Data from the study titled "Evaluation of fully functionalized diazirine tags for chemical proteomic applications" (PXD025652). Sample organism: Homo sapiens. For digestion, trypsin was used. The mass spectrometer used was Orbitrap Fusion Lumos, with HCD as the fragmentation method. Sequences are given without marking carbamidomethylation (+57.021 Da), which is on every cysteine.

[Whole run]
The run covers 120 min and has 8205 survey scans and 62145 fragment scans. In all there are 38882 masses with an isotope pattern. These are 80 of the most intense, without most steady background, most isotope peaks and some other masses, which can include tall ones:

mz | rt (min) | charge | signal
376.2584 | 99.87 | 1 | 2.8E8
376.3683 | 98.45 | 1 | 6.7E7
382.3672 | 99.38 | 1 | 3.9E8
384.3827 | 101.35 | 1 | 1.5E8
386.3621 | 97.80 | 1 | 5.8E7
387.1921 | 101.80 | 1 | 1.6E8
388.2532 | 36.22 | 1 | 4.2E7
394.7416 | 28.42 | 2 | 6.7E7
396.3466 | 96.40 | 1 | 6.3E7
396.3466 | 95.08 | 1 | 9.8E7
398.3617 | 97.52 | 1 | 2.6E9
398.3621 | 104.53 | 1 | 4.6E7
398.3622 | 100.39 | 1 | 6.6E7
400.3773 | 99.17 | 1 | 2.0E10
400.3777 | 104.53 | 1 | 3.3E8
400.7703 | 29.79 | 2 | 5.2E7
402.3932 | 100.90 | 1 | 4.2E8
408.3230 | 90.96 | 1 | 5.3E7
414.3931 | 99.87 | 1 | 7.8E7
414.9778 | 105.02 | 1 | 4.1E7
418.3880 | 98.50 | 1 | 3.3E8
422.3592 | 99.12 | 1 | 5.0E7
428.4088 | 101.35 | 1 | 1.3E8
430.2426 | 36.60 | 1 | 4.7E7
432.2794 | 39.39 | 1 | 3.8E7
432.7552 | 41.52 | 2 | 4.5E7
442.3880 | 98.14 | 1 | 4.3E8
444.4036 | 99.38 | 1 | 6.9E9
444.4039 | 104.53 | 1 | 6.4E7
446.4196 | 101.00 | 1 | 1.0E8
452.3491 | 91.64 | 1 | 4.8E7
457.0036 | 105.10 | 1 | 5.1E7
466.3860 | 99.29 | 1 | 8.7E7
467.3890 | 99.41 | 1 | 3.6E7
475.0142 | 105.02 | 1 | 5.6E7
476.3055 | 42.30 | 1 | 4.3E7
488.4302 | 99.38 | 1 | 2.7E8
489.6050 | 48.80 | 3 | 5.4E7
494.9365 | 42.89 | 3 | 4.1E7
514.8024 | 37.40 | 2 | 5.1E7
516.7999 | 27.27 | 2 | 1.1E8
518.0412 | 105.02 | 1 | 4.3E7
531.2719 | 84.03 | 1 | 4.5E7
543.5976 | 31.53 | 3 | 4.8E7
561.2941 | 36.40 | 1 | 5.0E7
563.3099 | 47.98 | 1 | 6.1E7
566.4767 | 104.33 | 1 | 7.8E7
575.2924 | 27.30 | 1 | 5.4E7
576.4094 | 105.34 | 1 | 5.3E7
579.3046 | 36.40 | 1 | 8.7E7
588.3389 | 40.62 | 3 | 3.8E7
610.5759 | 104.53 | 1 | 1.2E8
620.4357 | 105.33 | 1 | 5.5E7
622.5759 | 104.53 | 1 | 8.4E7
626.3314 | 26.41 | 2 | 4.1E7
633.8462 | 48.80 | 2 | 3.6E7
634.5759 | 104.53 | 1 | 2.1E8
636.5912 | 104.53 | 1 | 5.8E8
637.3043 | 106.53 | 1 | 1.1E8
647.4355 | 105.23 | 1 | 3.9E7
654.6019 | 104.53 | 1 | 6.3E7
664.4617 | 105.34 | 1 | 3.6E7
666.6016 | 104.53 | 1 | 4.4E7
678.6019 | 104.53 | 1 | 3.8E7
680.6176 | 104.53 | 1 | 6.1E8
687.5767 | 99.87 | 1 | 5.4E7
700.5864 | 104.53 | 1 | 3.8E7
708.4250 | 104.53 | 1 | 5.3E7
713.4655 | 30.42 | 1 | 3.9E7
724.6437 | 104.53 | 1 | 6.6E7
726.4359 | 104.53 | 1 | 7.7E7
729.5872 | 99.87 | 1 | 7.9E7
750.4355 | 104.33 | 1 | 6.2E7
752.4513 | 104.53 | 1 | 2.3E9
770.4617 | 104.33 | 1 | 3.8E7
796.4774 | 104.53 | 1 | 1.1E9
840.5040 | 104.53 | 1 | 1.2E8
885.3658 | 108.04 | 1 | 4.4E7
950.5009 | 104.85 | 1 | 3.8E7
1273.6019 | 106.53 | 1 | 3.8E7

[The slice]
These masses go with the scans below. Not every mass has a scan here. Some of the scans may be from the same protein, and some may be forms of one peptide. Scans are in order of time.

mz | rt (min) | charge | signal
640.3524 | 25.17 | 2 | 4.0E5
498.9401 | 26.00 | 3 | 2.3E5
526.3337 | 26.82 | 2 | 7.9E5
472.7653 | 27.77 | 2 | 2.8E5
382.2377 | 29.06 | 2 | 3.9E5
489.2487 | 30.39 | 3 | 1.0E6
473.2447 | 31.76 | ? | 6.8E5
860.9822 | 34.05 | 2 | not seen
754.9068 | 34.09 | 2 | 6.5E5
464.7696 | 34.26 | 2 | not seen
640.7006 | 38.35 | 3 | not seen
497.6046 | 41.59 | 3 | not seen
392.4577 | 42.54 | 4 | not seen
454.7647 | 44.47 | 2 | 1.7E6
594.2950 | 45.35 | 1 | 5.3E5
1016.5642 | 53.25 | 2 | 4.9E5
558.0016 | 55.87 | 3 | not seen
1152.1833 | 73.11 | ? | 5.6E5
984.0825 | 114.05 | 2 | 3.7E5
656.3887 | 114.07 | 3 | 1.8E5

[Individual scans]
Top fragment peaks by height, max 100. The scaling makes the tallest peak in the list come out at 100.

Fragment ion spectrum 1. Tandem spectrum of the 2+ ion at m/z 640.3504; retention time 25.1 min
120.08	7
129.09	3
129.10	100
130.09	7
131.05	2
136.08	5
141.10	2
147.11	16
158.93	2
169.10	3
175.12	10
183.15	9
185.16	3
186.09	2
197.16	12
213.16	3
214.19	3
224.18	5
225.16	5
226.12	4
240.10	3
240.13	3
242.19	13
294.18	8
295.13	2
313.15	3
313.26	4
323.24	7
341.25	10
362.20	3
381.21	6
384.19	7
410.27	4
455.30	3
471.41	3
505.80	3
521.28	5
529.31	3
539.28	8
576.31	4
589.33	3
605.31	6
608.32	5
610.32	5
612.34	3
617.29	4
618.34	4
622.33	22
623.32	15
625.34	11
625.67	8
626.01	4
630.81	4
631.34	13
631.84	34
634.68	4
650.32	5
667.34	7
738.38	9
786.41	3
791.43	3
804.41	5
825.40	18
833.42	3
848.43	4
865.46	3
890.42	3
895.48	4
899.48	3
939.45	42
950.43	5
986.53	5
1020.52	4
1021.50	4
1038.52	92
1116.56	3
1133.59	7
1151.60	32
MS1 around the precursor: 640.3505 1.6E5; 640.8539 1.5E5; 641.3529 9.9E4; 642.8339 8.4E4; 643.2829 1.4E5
Candidates, best first: {"KIVNSAQTGSFK": "almost certain, 99%"}
Source protein: ATP synthase F(0) complex subunit g, mitochondrial (ATP5MG, O75964)
Marked peaks: 120.08 = imm F | 129.10 = y1-H2O | 130.09 = y1-NH3 | 147.11 = y1 | 185.16 = int(IV-CO) | 213.16 = int(IV) | 214.19 = a2 | 224.18 = b2-H2O | 225.16 = b2-NH3 | 242.19 = b2 | 294.18 = y2 | 313.26 = a3 | 323.24 = b3-H2O | 341.25 = b3 | 381.21 = y3 | 455.30 = b4 | 521.28 = y5-H2O | 539.28 = y5 | 576.31 = y11^2+ | 631.34 = precursor-H2O^2+ | 631.84 = precursor-NH3^2+ | 650.32 = y6-NH3 | 667.34 = y6 | 738.38 = y7 | 825.40 = y8 | 939.45 = y9 | 986.53 = b10 | 1020.52 = y10-H2O | 1021.50 = y10-NH3 | 1038.52 = y10 | 1116.56 = b11-NH3 | 1133.59 = b11 | 1151.60 = y11

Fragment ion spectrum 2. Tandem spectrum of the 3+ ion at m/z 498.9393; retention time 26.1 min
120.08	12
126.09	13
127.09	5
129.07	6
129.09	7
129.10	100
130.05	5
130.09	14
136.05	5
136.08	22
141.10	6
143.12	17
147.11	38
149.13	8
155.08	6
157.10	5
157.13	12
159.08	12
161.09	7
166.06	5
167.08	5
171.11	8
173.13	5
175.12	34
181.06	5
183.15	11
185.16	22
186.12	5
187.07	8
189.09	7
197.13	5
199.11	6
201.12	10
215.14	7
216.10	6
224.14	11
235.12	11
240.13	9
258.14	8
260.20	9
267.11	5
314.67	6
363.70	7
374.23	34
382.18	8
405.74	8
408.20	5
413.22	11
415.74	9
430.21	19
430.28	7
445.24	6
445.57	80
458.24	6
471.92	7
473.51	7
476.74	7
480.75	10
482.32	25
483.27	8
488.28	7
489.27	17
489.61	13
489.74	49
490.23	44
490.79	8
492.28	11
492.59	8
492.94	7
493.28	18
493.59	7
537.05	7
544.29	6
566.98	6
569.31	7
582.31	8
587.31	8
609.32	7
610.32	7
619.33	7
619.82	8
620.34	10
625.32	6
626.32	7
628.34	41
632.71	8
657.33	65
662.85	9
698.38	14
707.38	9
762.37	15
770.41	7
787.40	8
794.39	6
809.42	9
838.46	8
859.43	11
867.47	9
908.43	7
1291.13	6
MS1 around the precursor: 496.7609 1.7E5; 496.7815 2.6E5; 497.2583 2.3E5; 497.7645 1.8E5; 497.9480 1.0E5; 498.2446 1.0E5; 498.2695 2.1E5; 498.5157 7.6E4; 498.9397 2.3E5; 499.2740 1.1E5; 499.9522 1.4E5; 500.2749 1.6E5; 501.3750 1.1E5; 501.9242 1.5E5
Candidates, best first: {"VAKGSQGPLPFHEK": "almost certain, 99%"}
Source protein: Mitochondrial dicarboxylate carrier (SLC25A10, Q9UBX3)
Marked peaks: 120.08 = imm F | 129.10 = y1-H2O | 130.09 = y1-NH3 | 141.10 = b3-H2O^2+ | 143.12 = a2 | 147.11 = y1 | 171.11 = b2 | 258.14 = y2-H2O | 314.67 = b7^2+ | 382.18 = int(PFH) | 413.22 = y3 | 492.94 = precursor-H2O^3+ | 610.32 = b12^2+ | 628.34 = b7 | 657.33 = y5 | 662.85 = y12^2+ | 698.38 = y13^2+ | 707.38 = b8-H2O | 770.41 = y6 | 867.47 = y7

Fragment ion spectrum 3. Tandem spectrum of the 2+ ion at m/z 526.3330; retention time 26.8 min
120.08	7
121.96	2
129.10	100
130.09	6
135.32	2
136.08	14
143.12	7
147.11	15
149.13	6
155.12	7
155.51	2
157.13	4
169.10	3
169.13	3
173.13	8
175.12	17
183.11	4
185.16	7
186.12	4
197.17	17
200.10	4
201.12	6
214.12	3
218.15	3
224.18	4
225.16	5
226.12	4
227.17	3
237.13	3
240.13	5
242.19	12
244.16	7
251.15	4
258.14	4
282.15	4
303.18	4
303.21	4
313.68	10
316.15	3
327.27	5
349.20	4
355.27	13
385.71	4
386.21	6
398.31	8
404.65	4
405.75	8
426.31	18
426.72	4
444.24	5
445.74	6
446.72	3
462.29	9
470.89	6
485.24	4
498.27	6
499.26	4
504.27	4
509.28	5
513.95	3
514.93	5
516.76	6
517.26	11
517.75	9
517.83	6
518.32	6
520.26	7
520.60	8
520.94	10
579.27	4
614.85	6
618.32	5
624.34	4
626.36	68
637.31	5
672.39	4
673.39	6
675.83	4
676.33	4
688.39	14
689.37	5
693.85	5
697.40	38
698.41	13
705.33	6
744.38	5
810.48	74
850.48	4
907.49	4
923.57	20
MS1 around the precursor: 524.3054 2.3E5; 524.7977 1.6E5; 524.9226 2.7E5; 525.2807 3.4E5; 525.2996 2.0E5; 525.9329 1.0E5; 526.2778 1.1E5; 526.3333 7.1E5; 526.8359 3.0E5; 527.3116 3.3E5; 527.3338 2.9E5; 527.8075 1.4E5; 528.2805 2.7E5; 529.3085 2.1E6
Candidates, best first: {"KLLN(deam)KHGIK": "highly likely, 85%"}
Source protein: Ribosomal L1 domain-containing protein 1 (RSL1D1, O76021)
Marked peaks: 129.10 = y1-H2O | 130.09 = y1-NH3 | 147.11 = y1 | 224.18 = b2-H2O | 225.16 = b2-NH3 | 242.19 = b2 | 327.27 = a3 | 349.20 = y6^2+ | 355.27 = b3 | 405.75 = y7^2+ | 462.29 = y8^2+ | 517.83 = precursor-NH3^2+ | 697.40 = y6 | 810.48 = y7 | 923.57 = y8

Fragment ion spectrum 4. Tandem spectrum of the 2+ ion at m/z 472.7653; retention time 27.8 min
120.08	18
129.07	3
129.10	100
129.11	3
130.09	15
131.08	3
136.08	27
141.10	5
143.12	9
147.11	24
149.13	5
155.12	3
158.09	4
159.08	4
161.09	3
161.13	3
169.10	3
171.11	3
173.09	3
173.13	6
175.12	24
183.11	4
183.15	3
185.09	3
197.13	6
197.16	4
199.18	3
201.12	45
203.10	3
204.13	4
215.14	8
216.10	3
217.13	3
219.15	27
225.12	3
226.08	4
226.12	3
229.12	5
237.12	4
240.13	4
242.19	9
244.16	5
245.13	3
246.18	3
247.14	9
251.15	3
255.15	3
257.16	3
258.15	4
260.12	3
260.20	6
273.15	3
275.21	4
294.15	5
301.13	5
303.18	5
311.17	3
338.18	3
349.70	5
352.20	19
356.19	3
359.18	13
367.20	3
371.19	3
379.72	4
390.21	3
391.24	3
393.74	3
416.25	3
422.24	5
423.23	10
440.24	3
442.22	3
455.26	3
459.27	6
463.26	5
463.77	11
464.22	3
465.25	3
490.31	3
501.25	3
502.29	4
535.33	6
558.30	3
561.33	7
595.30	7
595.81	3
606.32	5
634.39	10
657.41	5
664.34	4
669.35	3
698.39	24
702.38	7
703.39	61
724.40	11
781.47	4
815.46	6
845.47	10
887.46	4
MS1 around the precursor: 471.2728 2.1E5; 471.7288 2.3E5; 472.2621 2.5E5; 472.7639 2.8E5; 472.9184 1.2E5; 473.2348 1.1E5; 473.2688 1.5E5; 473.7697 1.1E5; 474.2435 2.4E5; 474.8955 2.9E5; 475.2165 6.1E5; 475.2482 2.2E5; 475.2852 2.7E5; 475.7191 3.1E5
Candidates, best first: {"VFYLKM(ox)K": "almost certain, 99%"}
Source protein: 14-3-3 protein theta (YWHAQ, P27348) (or a close relative)
Marked peaks: 120.08 = imm F | 129.10 = y1-H2O | 130.09 = y1-NH3 | 136.08 = imm Y | 147.11 = y1 | 219.15 = a2 | 247.14 = b2 | 294.15 = y2 | 349.70 = y5^2+ | 422.24 = y3 | 423.23 = y6^2+ | 463.77 = precursor-H2O^2+ | 535.33 = y4 | 634.39 = y5-CH4SO | 698.39 = y5 | 781.47 = y6-CH4SO | 845.47 = y6

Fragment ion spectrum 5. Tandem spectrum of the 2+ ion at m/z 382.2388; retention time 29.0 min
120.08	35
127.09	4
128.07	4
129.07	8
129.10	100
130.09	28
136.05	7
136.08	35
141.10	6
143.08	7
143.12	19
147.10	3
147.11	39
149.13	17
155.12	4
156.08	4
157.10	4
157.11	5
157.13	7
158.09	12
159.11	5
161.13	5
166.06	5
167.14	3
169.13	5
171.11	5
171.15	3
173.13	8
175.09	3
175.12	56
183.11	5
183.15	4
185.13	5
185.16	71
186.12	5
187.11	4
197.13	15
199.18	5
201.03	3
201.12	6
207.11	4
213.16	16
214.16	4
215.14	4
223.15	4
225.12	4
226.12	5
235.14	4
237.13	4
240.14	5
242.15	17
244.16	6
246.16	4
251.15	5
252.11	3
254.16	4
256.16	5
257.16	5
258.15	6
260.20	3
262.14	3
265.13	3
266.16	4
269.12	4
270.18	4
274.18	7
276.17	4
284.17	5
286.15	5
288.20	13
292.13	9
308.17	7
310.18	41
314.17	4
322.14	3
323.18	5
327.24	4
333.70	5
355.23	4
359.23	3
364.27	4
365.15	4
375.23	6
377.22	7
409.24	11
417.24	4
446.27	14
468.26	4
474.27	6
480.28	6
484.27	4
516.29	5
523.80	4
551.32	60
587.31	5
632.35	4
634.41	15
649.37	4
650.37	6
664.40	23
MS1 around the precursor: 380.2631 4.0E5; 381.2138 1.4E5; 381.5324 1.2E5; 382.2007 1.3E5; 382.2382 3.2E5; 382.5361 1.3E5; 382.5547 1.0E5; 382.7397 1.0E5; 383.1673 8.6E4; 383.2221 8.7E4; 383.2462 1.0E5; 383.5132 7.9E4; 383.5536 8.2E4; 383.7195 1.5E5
Candidates, best first: {"VLAAVYK": "highly likely, 85%"}
Source protein: Fructose-bisphosphate aldolase A (ALDOA, P04075) (or a close relative)
Marked peaks: 129.10 = y1-H2O | 130.09 = y1-NH3 | 136.08 = imm Y | 147.11 = y1 | 185.16 = a2 | 213.16 = b2 | 242.15 = int(AAV) | 256.16 = int(LAA) | 276.17 = y5^2+ | 310.18 = y2 | 327.24 = a4 | 355.23 = b4 | 409.24 = y3 | 480.28 = y4 | 551.32 = y5 | 664.40 = y6

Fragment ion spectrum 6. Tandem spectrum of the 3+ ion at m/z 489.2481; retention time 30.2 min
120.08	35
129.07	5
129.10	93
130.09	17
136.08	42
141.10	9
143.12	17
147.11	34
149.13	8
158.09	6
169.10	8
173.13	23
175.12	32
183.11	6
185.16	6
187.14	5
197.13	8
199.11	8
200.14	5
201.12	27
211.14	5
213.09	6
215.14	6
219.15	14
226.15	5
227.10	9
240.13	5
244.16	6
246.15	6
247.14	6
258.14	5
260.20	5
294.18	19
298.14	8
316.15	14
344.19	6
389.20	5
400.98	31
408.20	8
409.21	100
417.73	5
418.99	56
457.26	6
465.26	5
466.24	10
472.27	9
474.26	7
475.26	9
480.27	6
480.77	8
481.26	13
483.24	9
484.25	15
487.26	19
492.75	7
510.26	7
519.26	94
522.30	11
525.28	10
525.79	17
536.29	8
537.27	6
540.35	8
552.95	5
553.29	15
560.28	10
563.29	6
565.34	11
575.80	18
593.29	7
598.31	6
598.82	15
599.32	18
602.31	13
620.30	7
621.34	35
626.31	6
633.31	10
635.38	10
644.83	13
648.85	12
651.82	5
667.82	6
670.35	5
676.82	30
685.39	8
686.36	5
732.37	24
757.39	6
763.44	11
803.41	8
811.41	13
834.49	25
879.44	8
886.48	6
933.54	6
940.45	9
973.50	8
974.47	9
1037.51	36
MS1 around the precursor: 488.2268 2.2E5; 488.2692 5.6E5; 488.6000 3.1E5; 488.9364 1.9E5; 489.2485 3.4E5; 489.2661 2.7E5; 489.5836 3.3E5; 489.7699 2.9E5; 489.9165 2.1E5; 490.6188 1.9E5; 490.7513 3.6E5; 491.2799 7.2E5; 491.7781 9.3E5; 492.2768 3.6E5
Candidates, best first: {"LSDIPEGKNM(ox)AFK": "almost certain, 99%"}
Source protein: Putative cytochrome b-c1 complex subunit Rieske-like protein 1 (UQCRFS1P1, P0C7P4) (or a close relative)
Marked peaks: 120.08 = imm F | 129.10 = y1-H2O | 130.09 = y1-NH3 | 147.11 = y1 | 173.13 = a2 | 183.11 = y3^2+ | 201.12 = b2 | 294.18 = y2 | 298.14 = b3-H2O | 316.15 = b3 | 483.24 = precursor-H2O^3+ | 487.26 = y9-CH4SO^2+ | 510.26 = y9-H2O^2+ | 519.26 = y9^2+ | 575.80 = y10^2+ | 633.31 = y11^2+ | 644.83 = y12-CH4SO^2+ | 667.82 = y12-H2O^2+ | 676.82 = y12^2+ | 811.41 = y7 | 940.45 = y8 | 973.50 = y9-CH4SO | 1037.51 = y9

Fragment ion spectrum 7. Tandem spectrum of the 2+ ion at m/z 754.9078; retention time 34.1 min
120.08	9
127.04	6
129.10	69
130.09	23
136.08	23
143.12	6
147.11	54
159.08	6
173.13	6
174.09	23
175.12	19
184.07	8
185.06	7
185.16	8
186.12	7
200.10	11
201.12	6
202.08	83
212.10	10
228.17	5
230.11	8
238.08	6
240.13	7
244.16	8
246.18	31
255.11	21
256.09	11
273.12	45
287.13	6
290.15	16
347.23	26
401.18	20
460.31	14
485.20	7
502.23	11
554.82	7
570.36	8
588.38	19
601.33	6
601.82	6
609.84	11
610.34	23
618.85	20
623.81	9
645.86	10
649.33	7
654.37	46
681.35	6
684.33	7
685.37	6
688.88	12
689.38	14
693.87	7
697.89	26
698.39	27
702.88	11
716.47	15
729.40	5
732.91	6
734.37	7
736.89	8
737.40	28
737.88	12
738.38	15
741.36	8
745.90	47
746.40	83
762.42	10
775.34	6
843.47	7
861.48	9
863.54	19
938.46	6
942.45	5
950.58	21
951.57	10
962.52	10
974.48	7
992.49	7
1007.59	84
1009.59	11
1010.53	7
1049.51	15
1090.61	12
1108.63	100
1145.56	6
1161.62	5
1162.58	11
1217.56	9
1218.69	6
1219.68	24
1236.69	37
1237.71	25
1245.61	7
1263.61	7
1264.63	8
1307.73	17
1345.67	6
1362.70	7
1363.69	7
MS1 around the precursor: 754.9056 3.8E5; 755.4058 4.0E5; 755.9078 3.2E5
Candidates, best first: {"NSAQTGSFKQLTVK": "almost certain, 99%"}
Source protein: ATP synthase F(0) complex subunit g, mitochondrial (ATP5MG, O75964)
Marked peaks: 120.08 = imm F | 129.10 = y1-H2O | 130.09 = y1-NH3 | 147.11 = y1 | 159.08 = int(SA) | 173.13 = int(TV-CO) | 174.09 = a2 | 184.07 = b2-H2O | 185.06 = b2-NH3 | 200.10 = int(AQ) | 201.12 = int(TV) | 202.08 = b2 | 212.10 = int(QT-H2O) | 228.17 = y2-H2O | 230.11 = int(QT) | 246.18 = y2 | 255.11 = b3-H2O | 256.09 = b3-NH3 | 273.12 = b3 | 287.13 = int(SAQ) | 347.23 = y3 | 401.18 = b4 | 460.31 = y4 | 485.20 = b5-NH3 | 502.23 = b5 | 554.82 = y10^2+ | 570.36 = y5-H2O | 588.38 = y5 | 609.84 = y11-H2O^2+ | 610.34 = y11-NH3^2+ | 618.85 = y11^2+ | 623.81 = b12-NH3^2+ | 645.86 = y12-NH3^2+ | 654.37 = y12^2+ | 688.88 = y13-H2O^2+ | 689.38 = y13-NH3^2+ | 697.89 = y13^2+ | 698.39 = y13^2+ iso1 | 716.47 = y6 | 745.90 = precursor-H2O^2+ | 746.40 = precursor-NH3^2+ | 775.34 = b8-H2O | 863.54 = y7 | 950.58 = y8 | 1007.59 = y9 | 1049.51 = b10 | 1090.61 = y10-H2O | 1108.63 = y10 | 1145.56 = b11-NH3 | 1162.58 = b11 | 1218.69 = y11-H2O | 1219.68 = y11-NH3 | 1236.69 = y11 | 1245.61 = b12-H2O | 1307.73 = y12 | 1345.67 = b13-NH3 | 1362.70 = b13

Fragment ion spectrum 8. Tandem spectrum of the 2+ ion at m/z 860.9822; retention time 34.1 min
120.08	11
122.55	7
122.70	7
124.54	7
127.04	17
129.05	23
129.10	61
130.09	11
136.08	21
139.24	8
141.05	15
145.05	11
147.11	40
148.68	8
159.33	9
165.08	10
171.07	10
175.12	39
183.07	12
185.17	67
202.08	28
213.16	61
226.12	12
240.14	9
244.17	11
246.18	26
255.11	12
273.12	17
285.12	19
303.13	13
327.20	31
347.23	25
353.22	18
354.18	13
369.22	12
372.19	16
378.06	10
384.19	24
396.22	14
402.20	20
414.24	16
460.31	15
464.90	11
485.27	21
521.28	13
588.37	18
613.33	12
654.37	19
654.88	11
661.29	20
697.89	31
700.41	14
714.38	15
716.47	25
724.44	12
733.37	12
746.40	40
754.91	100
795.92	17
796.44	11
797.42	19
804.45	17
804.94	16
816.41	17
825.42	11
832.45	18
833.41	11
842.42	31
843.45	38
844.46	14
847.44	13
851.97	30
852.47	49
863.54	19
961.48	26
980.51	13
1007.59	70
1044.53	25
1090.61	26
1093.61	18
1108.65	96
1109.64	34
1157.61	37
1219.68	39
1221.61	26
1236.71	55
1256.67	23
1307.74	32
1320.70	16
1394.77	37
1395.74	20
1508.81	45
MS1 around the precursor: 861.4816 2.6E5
Compared with scan 7, the neutral mass is about 212.15 Da heavier. Recurring here: scan 7's y6, y7, y9, y10, y11, y12, y12^2+ and y13^2+. Moved by the same mass: that scan's b2 to 414.24 (b4 here), b3 to 485.27 (b5 here), b4 to 613.33 (b6 here), b5 to 714.38 (b7 here).
Candidates, best first: {"IVNSAQTGSFKQLTVK": "almost certain, 99%"}
Source protein: ATP synthase F(0) complex subunit g, mitochondrial (ATP5MG, O75964)
Marked peaks: 120.08 = imm F | 129.10 = y1-H2O | 130.09 = y1-NH3 | 147.11 = y1 | 185.17 = a2 | 202.08 = int(NS) | 213.16 = b2 | 246.18 = y2 | 255.11 = int(NSA-H2O) | 273.12 = int(NSA) | 327.20 = b3 | 347.23 = y3 | 372.19 = int(VNSA) | 396.22 = b4-H2O | 414.24 = b4 | 460.31 = y4 | 485.27 = b5 | 588.37 = y5 | 613.33 = b6 | 654.37 = y12^2+ | 697.89 = y13^2+ | 714.38 = b7 | 716.47 = y6 | 746.40 = y14-NH3^2+ | 754.91 = y14^2+ | 795.92 = y15-NH3^2+ | 804.45 = y15^2+ | 851.97 = precursor-H2O^2+ | 852.47 = precursor-NH3^2+ | 863.54 = y7 | 1007.59 = y9 | 1108.65 = y10 | 1219.68 = y11-NH3 | 1236.71 = y11 | 1307.74 = y12 | 1394.77 = y13 | 1508.81 = y14

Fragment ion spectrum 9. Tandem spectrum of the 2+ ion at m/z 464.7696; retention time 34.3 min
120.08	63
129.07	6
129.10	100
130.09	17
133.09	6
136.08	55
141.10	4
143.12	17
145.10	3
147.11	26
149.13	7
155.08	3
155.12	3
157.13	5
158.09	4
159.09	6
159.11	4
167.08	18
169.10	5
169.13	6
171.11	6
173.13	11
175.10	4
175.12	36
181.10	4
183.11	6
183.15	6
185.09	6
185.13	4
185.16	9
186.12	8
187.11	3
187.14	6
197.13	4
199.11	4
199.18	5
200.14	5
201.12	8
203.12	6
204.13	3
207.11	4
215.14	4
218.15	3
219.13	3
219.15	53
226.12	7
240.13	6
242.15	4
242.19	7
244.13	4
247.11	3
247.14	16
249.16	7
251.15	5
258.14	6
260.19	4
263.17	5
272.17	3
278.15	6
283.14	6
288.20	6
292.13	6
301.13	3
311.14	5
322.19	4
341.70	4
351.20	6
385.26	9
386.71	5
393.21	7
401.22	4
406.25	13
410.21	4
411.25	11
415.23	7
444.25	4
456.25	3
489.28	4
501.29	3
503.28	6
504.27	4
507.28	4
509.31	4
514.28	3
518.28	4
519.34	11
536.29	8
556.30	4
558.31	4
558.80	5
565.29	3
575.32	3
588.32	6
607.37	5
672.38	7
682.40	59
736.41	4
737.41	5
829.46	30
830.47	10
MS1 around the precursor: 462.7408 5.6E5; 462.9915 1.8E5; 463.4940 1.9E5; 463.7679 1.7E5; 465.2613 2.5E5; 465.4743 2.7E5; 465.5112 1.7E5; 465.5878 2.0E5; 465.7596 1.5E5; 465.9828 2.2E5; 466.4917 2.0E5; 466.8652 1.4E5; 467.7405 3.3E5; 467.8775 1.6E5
Compared with scan 4, the neutral mass is about 15.99 Da lighter. The peaks in common include that scan's b2 and y1. Moved by the same mass, divided by the ion's charge: scan 4's y2 to 278.15, y3 to 406.25, y4 to 519.34, y5 to 682.40, y5^2+ to 341.70.
Candidates, best first: {"VFYLKMK": "almost certain, 99%"}
Source protein: 14-3-3 protein theta (YWHAQ, P27348) (or a close relative)
Marked peaks: 120.08 = imm F | 129.10 = y1-H2O | 130.09 = y1-NH3 | 136.08 = imm Y | 147.11 = y1 | 219.15 = a2 | 247.14 = b2 | 278.15 = y2 | 341.70 = y5^2+ | 406.25 = y3 | 410.21 = b3 | 415.23 = y6^2+ | 456.25 = precursor-NH3^2+ | 519.34 = y4 | 536.29 = int(YLKM) | 682.40 = y5 | 829.46 = y6

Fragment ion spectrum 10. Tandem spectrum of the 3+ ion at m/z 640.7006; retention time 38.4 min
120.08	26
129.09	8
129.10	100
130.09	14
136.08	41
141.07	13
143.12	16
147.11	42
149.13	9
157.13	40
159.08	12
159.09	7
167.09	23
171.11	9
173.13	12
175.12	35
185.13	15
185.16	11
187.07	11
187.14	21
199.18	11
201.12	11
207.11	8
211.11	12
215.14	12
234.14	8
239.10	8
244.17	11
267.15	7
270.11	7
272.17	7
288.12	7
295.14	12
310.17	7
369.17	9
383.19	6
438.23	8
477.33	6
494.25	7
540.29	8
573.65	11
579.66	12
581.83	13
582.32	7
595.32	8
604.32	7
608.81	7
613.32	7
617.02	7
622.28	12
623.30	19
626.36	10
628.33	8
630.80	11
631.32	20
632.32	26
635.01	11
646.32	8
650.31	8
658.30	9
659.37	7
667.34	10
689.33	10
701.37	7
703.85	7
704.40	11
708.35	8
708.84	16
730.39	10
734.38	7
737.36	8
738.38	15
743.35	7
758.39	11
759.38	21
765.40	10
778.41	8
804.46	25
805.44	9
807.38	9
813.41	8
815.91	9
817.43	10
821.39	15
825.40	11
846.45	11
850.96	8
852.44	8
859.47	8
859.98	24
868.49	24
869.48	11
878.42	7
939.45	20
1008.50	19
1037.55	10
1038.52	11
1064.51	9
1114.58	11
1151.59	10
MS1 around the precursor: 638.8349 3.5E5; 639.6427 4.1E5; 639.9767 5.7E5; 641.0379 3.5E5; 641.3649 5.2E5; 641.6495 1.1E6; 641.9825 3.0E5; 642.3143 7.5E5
Compared with scan 1, this peptide measures about 640.39 Da heavier. The peaks in common include that scan's y1, y6, y7, y8, y9, y10 and y11.
Candidates, best first: {"AIQSLKKIVNSAQTGSFK": "almost certain, 99%"}
Source protein: ATP synthase F(0) complex subunit g, mitochondrial (ATP5MG, O75964)
Marked peaks: 120.08 = imm F | 129.10 = y1-H2O | 130.09 = y1-NH3 | 147.11 = y1 | 157.13 = a2 | 185.13 = b2 | 211.11 = y4-NH3^2+ | 383.19 = b4-NH3 | 438.23 = y4 | 617.02 = y17^3+ | 650.31 = y6-NH3 | 667.34 = y6 | 704.40 = y13^2+ | 738.38 = y7 | 804.46 = y15^2+ | 805.44 = b16-NH3^2+ | 825.40 = y8 | 859.47 = y16-H2O^2+ | 859.98 = y16-NH3^2+ | 868.49 = y16^2+ | 939.45 = y9 | 1038.52 = y10 | 1151.59 = y11

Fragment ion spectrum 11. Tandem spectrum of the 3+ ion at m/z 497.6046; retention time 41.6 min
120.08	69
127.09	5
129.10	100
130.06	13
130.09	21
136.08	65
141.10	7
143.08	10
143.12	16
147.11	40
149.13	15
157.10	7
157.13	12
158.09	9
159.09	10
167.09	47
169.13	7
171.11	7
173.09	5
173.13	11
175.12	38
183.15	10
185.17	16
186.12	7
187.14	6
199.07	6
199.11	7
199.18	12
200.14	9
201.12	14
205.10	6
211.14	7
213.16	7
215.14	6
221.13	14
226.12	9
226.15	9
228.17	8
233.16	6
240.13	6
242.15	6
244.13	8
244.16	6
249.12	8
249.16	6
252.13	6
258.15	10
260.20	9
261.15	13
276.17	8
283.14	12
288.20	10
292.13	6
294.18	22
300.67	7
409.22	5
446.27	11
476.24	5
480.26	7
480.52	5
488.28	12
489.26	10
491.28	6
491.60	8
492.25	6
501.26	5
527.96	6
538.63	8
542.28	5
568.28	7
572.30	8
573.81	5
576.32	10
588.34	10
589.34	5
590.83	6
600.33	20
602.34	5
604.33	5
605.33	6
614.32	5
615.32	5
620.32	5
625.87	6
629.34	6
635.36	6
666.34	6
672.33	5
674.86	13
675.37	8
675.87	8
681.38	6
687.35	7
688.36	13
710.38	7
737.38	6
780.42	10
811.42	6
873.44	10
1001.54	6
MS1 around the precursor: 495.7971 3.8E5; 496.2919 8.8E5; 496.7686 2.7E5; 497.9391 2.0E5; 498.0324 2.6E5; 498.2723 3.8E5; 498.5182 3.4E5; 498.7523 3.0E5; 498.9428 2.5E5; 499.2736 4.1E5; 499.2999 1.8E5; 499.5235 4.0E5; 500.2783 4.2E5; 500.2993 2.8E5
Candidates, best first: {"AATFVKWSPLENK": "almost certain, 99%"}
Source protein: Actin-related protein 2/3 complex subunit 1A (ARPC1A, Q92747)
Marked peaks: 120.08 = imm F | 129.10 = y1-H2O | 130.09 = y1-NH3 | 143.08 = b2 | 147.11 = y1 | 159.09 = imm W | 226.12 = b3-H2O | 244.13 = b3 | 261.15 = y2 | 300.67 = y5^2+ | 491.60 = precursor-H2O^3+ | 501.26 = y8^2+ | 600.33 = y5 | 674.86 = y11^2+ | 687.35 = y6 | 710.38 = y12^2+ | 873.44 = y7 | 1001.54 = y8

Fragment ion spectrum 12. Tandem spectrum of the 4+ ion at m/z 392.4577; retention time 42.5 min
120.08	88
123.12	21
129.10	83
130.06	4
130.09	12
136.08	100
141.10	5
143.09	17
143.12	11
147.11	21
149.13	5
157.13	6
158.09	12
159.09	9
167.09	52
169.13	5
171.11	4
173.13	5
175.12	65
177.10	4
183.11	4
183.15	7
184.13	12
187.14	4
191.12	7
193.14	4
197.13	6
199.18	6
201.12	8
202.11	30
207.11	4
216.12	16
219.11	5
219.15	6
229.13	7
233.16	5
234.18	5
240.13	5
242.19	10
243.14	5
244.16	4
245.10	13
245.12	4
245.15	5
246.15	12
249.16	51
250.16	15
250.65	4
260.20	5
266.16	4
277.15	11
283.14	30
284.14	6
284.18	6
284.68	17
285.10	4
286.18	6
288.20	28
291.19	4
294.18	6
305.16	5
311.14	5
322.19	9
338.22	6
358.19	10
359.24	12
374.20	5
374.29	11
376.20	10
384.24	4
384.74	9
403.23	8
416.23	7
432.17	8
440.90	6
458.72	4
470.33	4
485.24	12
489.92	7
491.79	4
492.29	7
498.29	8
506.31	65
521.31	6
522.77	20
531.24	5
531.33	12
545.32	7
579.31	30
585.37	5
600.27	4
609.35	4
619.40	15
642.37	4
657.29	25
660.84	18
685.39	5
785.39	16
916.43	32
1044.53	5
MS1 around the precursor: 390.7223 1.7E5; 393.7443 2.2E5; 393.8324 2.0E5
Relative to scan 9, the neutral mass is about 638.28 Da heavier. Moved by the same mass, divided by the ion's charge: scan 9's y1 to 785.39 (y6 here), y2 to 916.43 (y7 here), y3 to 1044.53 (y8 here), y5^2+ to 660.84 (y10^2+ here).
Candidates, best first: {"VFYLKMKGDYFR": "almost certain, 99%"}
Source protein: 14-3-3 protein theta (YWHAQ, P27348) (or a close relative)
Marked peaks: 120.08 = imm F | 136.08 = imm Y | 158.09 = y1-NH3 | 175.12 = y1 | 219.15 = a2 | 305.16 = y2-NH3 | 322.19 = y2 | 440.90 = y10^3+ | 458.72 = y7^2+ | 489.92 = y11^3+ | 522.77 = y8^2+ | 579.31 = y9^2+ | 600.27 = y4 | 657.29 = y5 | 660.84 = y10^2+ | 785.39 = y6 | 916.43 = y7 | 1044.53 = y8

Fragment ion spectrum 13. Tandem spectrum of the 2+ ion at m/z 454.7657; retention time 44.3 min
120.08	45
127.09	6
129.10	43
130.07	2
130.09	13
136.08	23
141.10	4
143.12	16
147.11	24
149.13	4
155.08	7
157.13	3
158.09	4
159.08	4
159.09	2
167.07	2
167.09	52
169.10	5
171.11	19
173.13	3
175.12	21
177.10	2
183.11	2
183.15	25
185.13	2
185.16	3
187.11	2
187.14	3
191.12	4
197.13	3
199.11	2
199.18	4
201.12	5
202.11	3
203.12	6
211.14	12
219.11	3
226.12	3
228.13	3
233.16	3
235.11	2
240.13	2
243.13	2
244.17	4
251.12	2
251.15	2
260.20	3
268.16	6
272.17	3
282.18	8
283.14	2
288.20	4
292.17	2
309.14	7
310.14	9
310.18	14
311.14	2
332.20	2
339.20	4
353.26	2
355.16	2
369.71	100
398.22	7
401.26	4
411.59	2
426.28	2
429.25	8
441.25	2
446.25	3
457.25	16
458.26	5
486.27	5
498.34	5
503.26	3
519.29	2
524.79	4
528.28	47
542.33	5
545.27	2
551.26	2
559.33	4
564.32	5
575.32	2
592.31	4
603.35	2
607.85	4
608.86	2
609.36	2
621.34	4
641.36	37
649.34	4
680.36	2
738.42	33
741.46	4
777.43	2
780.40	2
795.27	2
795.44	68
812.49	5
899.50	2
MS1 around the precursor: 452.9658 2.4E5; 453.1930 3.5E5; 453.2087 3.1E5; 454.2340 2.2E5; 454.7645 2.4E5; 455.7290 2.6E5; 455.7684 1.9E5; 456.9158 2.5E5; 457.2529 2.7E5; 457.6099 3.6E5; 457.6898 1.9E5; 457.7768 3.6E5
Candidates, best first: {"LGPLAFYK": "almost certain, 99%"}
Source protein: Mitochondrial dicarboxylate carrier (SLC25A10, Q9UBX3)
Marked peaks: 120.08 = imm F | 127.09 = int(GP-CO) | 129.10 = y1-H2O | 130.09 = y1-NH3 | 136.08 = imm Y | 143.12 = a2 | 147.11 = y1 | 155.08 = int(GP) | 157.13 = int(LA-CO) | 171.11 = b2 | 183.15 = int(PL-CO) | 185.13 = int(LA) | 191.12 = int(AF-CO) | 211.14 = int(PL) | 219.11 = int(AF) | 268.16 = b3 | 282.18 = int(PLA) | 283.14 = int(FY-CO) | 292.17 = y2-H2O | 310.18 = y2 | 311.14 = int(FY) | 332.20 = int(LAF) | 339.20 = int(GPLA) | 369.71 = y6^2+ | 398.22 = y7^2+ | 429.25 = int(PLAF) | 446.25 = precursor-NH3^2+ | 457.25 = y3 | 528.28 = y4 | 592.31 = int(PLAFY) | 641.36 = y5 | 738.42 = y6 | 795.44 = y7

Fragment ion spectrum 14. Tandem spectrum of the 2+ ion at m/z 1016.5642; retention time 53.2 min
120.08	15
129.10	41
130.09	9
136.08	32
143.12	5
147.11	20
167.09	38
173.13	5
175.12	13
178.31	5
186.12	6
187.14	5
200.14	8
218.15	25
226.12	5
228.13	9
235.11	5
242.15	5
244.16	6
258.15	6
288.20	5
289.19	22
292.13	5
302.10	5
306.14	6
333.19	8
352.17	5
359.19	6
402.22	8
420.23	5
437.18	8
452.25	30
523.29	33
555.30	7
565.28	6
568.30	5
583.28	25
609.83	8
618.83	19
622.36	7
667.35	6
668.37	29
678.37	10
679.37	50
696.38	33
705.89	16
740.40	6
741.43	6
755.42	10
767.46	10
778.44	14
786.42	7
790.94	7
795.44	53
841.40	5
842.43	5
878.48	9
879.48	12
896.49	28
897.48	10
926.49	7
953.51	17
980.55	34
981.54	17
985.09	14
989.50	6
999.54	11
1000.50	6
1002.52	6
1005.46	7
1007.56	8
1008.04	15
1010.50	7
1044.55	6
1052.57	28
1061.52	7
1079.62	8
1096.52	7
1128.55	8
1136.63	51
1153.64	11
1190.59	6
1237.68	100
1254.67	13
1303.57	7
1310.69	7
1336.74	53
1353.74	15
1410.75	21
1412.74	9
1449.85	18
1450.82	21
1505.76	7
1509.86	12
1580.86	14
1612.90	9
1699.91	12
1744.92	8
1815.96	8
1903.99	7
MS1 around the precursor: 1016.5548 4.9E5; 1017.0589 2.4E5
Candidates, best first: {"KGFSYLVTGVTTVGVAYAAK": "highly likely, 90%"}
Source protein: Putative cytochrome b-c1 complex subunit Rieske-like protein 1 (UQCRFS1P1, P0C7P4) (or a close relative)
Marked peaks: 120.08 = imm F | 129.10 = y1-H2O | 130.09 = y1-NH3 | 136.08 = imm Y | 147.11 = y1 | 186.12 = b2 | 200.14 = y2-H2O | 218.15 = y2 | 228.13 = int(GVA) | 235.11 = int(FS) | 258.15 = int(VTG) | 289.19 = y3 | 306.14 = int(AYA) | 333.19 = b3 | 359.19 = int(TGVT) | 402.22 = b4-H2O | 420.23 = b4 | 452.25 = y4 | 523.29 = y5 | 565.28 = b5-H2O | 583.28 = b5 | 618.83 = b12-H2O^2+ | 622.36 = y6 | 668.37 = b13-H2O^2+ | 678.37 = b6-H2O | 679.37 = y7 | 696.38 = b6 | 705.89 = b14^2+ | 755.42 = b15^2+ | 778.44 = y8 | 790.94 = b16^2+ | 795.44 = b7 | 878.48 = b8-H2O | 879.48 = y9 | 896.49 = b8 | 953.51 = b9 | 980.55 = y10 | 1007.56 = precursor-H2O^2+ | 1008.04 = precursor-NH3^2+ | 1052.57 = b10 | 1079.62 = y11 | 1136.63 = y12 | 1153.64 = b11 | 1237.68 = y13 | 1254.67 = b12 | 1336.74 = y14 | 1353.74 = b13 | 1410.75 = b14 | 1449.85 = y15 | 1509.86 = b15 | 1580.86 = b16 | 1612.90 = y16 | 1699.91 = y17 | 1903.99 = y19

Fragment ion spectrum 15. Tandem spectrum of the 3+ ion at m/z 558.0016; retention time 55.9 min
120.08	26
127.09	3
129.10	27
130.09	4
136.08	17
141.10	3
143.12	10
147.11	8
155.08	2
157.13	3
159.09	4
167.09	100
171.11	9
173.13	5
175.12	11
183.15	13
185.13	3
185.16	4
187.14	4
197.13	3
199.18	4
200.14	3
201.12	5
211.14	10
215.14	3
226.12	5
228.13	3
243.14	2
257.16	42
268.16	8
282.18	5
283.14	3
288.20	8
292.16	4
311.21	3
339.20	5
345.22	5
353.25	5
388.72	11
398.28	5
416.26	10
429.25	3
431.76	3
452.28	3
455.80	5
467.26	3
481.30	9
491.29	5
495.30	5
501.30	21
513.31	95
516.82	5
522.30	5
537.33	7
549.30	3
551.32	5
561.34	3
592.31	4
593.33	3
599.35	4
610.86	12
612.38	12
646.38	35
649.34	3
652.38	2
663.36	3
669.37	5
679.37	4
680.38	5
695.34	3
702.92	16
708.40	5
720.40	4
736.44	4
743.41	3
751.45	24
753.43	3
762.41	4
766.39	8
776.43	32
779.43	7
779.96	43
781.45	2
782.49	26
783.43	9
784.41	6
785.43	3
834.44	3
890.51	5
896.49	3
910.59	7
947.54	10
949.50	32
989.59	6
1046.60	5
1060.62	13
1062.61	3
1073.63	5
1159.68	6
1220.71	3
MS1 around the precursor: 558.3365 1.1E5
Compared with scan 13, the neutral mass is about 763.47 Da heavier. The peaks in common include that scan's b2 and b3. Moved by the same mass, divided by the ion's charge: scan 13's y1 to 910.59 (y9 here), y2 to 1073.63 (y10 here), y3 to 1220.71 (y11 here), y6^2+ to 751.45 (y14^2+ here), y7^2+ to 779.96 (y15^2+ here).
Candidates, best first: {"LGPLAFYKGLVPAGIR": "almost certain, 99%"}
Source protein: Mitochondrial dicarboxylate carrier (SLC25A10, Q9UBX3)
Marked peaks: 120.08 = imm F | 127.09 = int(GP-CO) | 136.08 = imm Y | 143.12 = a2 | 155.08 = int(GP) | 157.13 = int(LA-CO) | 171.11 = b2 | 175.12 = y1 | 183.15 = int(PL-CO) | 185.13 = int(LA) | 197.13 = int(VP) | 211.14 = int(PL) | 226.12 = int(PAG) | 257.16 = y5^2+ | 268.16 = b3 | 282.18 = int(PLA) | 288.20 = y2 | 292.16 = int(YK) | 339.20 = int(GPLA) | 345.22 = y3 | 398.28 = int(KGLV) | 416.26 = y4 | 429.25 = int(PLAF) | 452.28 = b5 | 455.80 = y9^2+ | 501.30 = y14^3+ | 513.31 = y5 | 522.30 = b10-NH3^2+ | 537.33 = y10^2+ | 592.31 = int(PLAFY) | 599.35 = b6 | 610.86 = y11^2+ | 612.38 = y6 | 646.38 = y12^2+ | 702.92 = y13^2+ | 751.45 = y14^2+ | 762.41 = b7 | 779.96 = y15^2+ | 782.49 = y8 | 890.51 = b8 | 910.59 = y9 | 947.54 = b9 | 1060.62 = b10 | 1073.63 = y10 | 1159.68 = b11 | 1220.71 = y11

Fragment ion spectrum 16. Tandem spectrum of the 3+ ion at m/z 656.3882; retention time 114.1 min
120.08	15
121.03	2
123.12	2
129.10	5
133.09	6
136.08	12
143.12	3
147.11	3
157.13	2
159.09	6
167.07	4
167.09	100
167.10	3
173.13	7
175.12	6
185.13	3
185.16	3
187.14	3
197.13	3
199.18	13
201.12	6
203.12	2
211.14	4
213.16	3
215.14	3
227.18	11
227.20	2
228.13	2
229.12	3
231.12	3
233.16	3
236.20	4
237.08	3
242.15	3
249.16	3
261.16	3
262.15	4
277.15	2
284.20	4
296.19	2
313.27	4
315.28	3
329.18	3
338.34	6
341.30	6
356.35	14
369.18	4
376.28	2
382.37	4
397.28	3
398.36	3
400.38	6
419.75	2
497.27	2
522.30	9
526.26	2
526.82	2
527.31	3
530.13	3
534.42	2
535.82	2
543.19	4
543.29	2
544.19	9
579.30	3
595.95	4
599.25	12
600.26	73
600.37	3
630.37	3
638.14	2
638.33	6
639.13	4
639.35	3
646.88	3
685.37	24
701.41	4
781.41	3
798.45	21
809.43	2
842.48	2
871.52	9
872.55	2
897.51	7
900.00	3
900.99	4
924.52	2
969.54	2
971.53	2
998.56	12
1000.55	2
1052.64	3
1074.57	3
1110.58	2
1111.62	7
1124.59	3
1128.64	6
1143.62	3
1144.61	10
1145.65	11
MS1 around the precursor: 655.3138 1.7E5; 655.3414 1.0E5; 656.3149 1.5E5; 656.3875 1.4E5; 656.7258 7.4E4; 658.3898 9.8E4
Candidates, best first: {"ILGITSVTAITVLYFLSR": "almost certain, 99%"}
Source protein: Heme A synthase COX15 (COX15, Q7KZN9)
Marked peaks: 120.08 = imm F | 136.08 = imm Y | 175.12 = y1 | 199.18 = a2 | 227.18 = b2 | 262.15 = y2 | 284.20 = b3 | 397.28 = b4 | 522.30 = y4 | 685.37 = y5 | 798.45 = y6 | 842.48 = y15^2+ | 897.51 = y7 | 998.56 = y8 | 1052.64 = b11-H2O

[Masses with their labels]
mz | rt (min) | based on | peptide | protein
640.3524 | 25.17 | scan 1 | KIVNSAQTGSFK | ATP5MG
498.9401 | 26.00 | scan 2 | VAKGSQGPLPFHEK | SLC25A10
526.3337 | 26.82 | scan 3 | KLLN(deam)KHGIK | RSL1D1
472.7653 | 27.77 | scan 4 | VFYLKM(ox)K | YWHAQ (or a close relative)
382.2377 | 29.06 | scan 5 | VLAAVYK | ALDOA (or a close relative)
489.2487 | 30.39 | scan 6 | LSDIPEGKNM(ox)AFK | UQCRFS1P1 (or a close relative)
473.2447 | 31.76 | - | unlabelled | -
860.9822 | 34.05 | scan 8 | IVNSAQTGSFKQLTVK | ATP5MG
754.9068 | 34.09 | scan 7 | NSAQTGSFKQLTVK | ATP5MG
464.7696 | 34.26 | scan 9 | VFYLKMK | YWHAQ (or a close relative)
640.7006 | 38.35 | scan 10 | AIQSLKKIVNSAQTGSFK | ATP5MG
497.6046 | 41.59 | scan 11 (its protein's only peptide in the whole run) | AATFVKWSPLENK | ARPC1A (rests on one peptide)
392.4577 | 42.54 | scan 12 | VFYLKMKGDYFR | YWHAQ (or a close relative)
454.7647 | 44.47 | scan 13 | LGPLAFYK | SLC25A10
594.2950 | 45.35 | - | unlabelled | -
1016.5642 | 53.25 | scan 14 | KGFSYLVTGVTTVGVAYAAK | UQCRFS1P1 (or a close relative)
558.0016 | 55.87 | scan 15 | LGPLAFYKGLVPAGIR | SLC25A10
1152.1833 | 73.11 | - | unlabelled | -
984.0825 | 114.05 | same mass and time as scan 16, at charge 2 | ILGITSVTAITVLYFLSR | COX15
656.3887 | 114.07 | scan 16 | ILGITSVTAITVLYFLSR | COX15

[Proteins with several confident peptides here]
- Scans 1, 7, 8 and 10: 4 peptides of ATP synthase F(0) complex subunit g, mitochondrial (ATP5MG, O75964). These scans cover residues 49-71 of its 103 residues.
- Scans 2, 13 and 15: 3 peptides of Mitochondrial dicarboxylate carrier (SLC25A10, Q9UBX3). These scans cover residues 89-102 and 247-262 of its 287 residues.
- Scans 4, 9 and 12: 2 peptides of 14-3-3 protein theta (YWHAQ, P27348). These scans cover residues 116-127 of its 245 residues. Each could also come from a close relative.
- Scans 6 and 14: 2 peptides of Putative cytochrome b-c1 complex subunit Rieske-like protein 1 (UQCRFS1P1, P0C7P4). These scans cover residues 120-139 and 165-177 of its 283 residues. Each could also come from a close relative.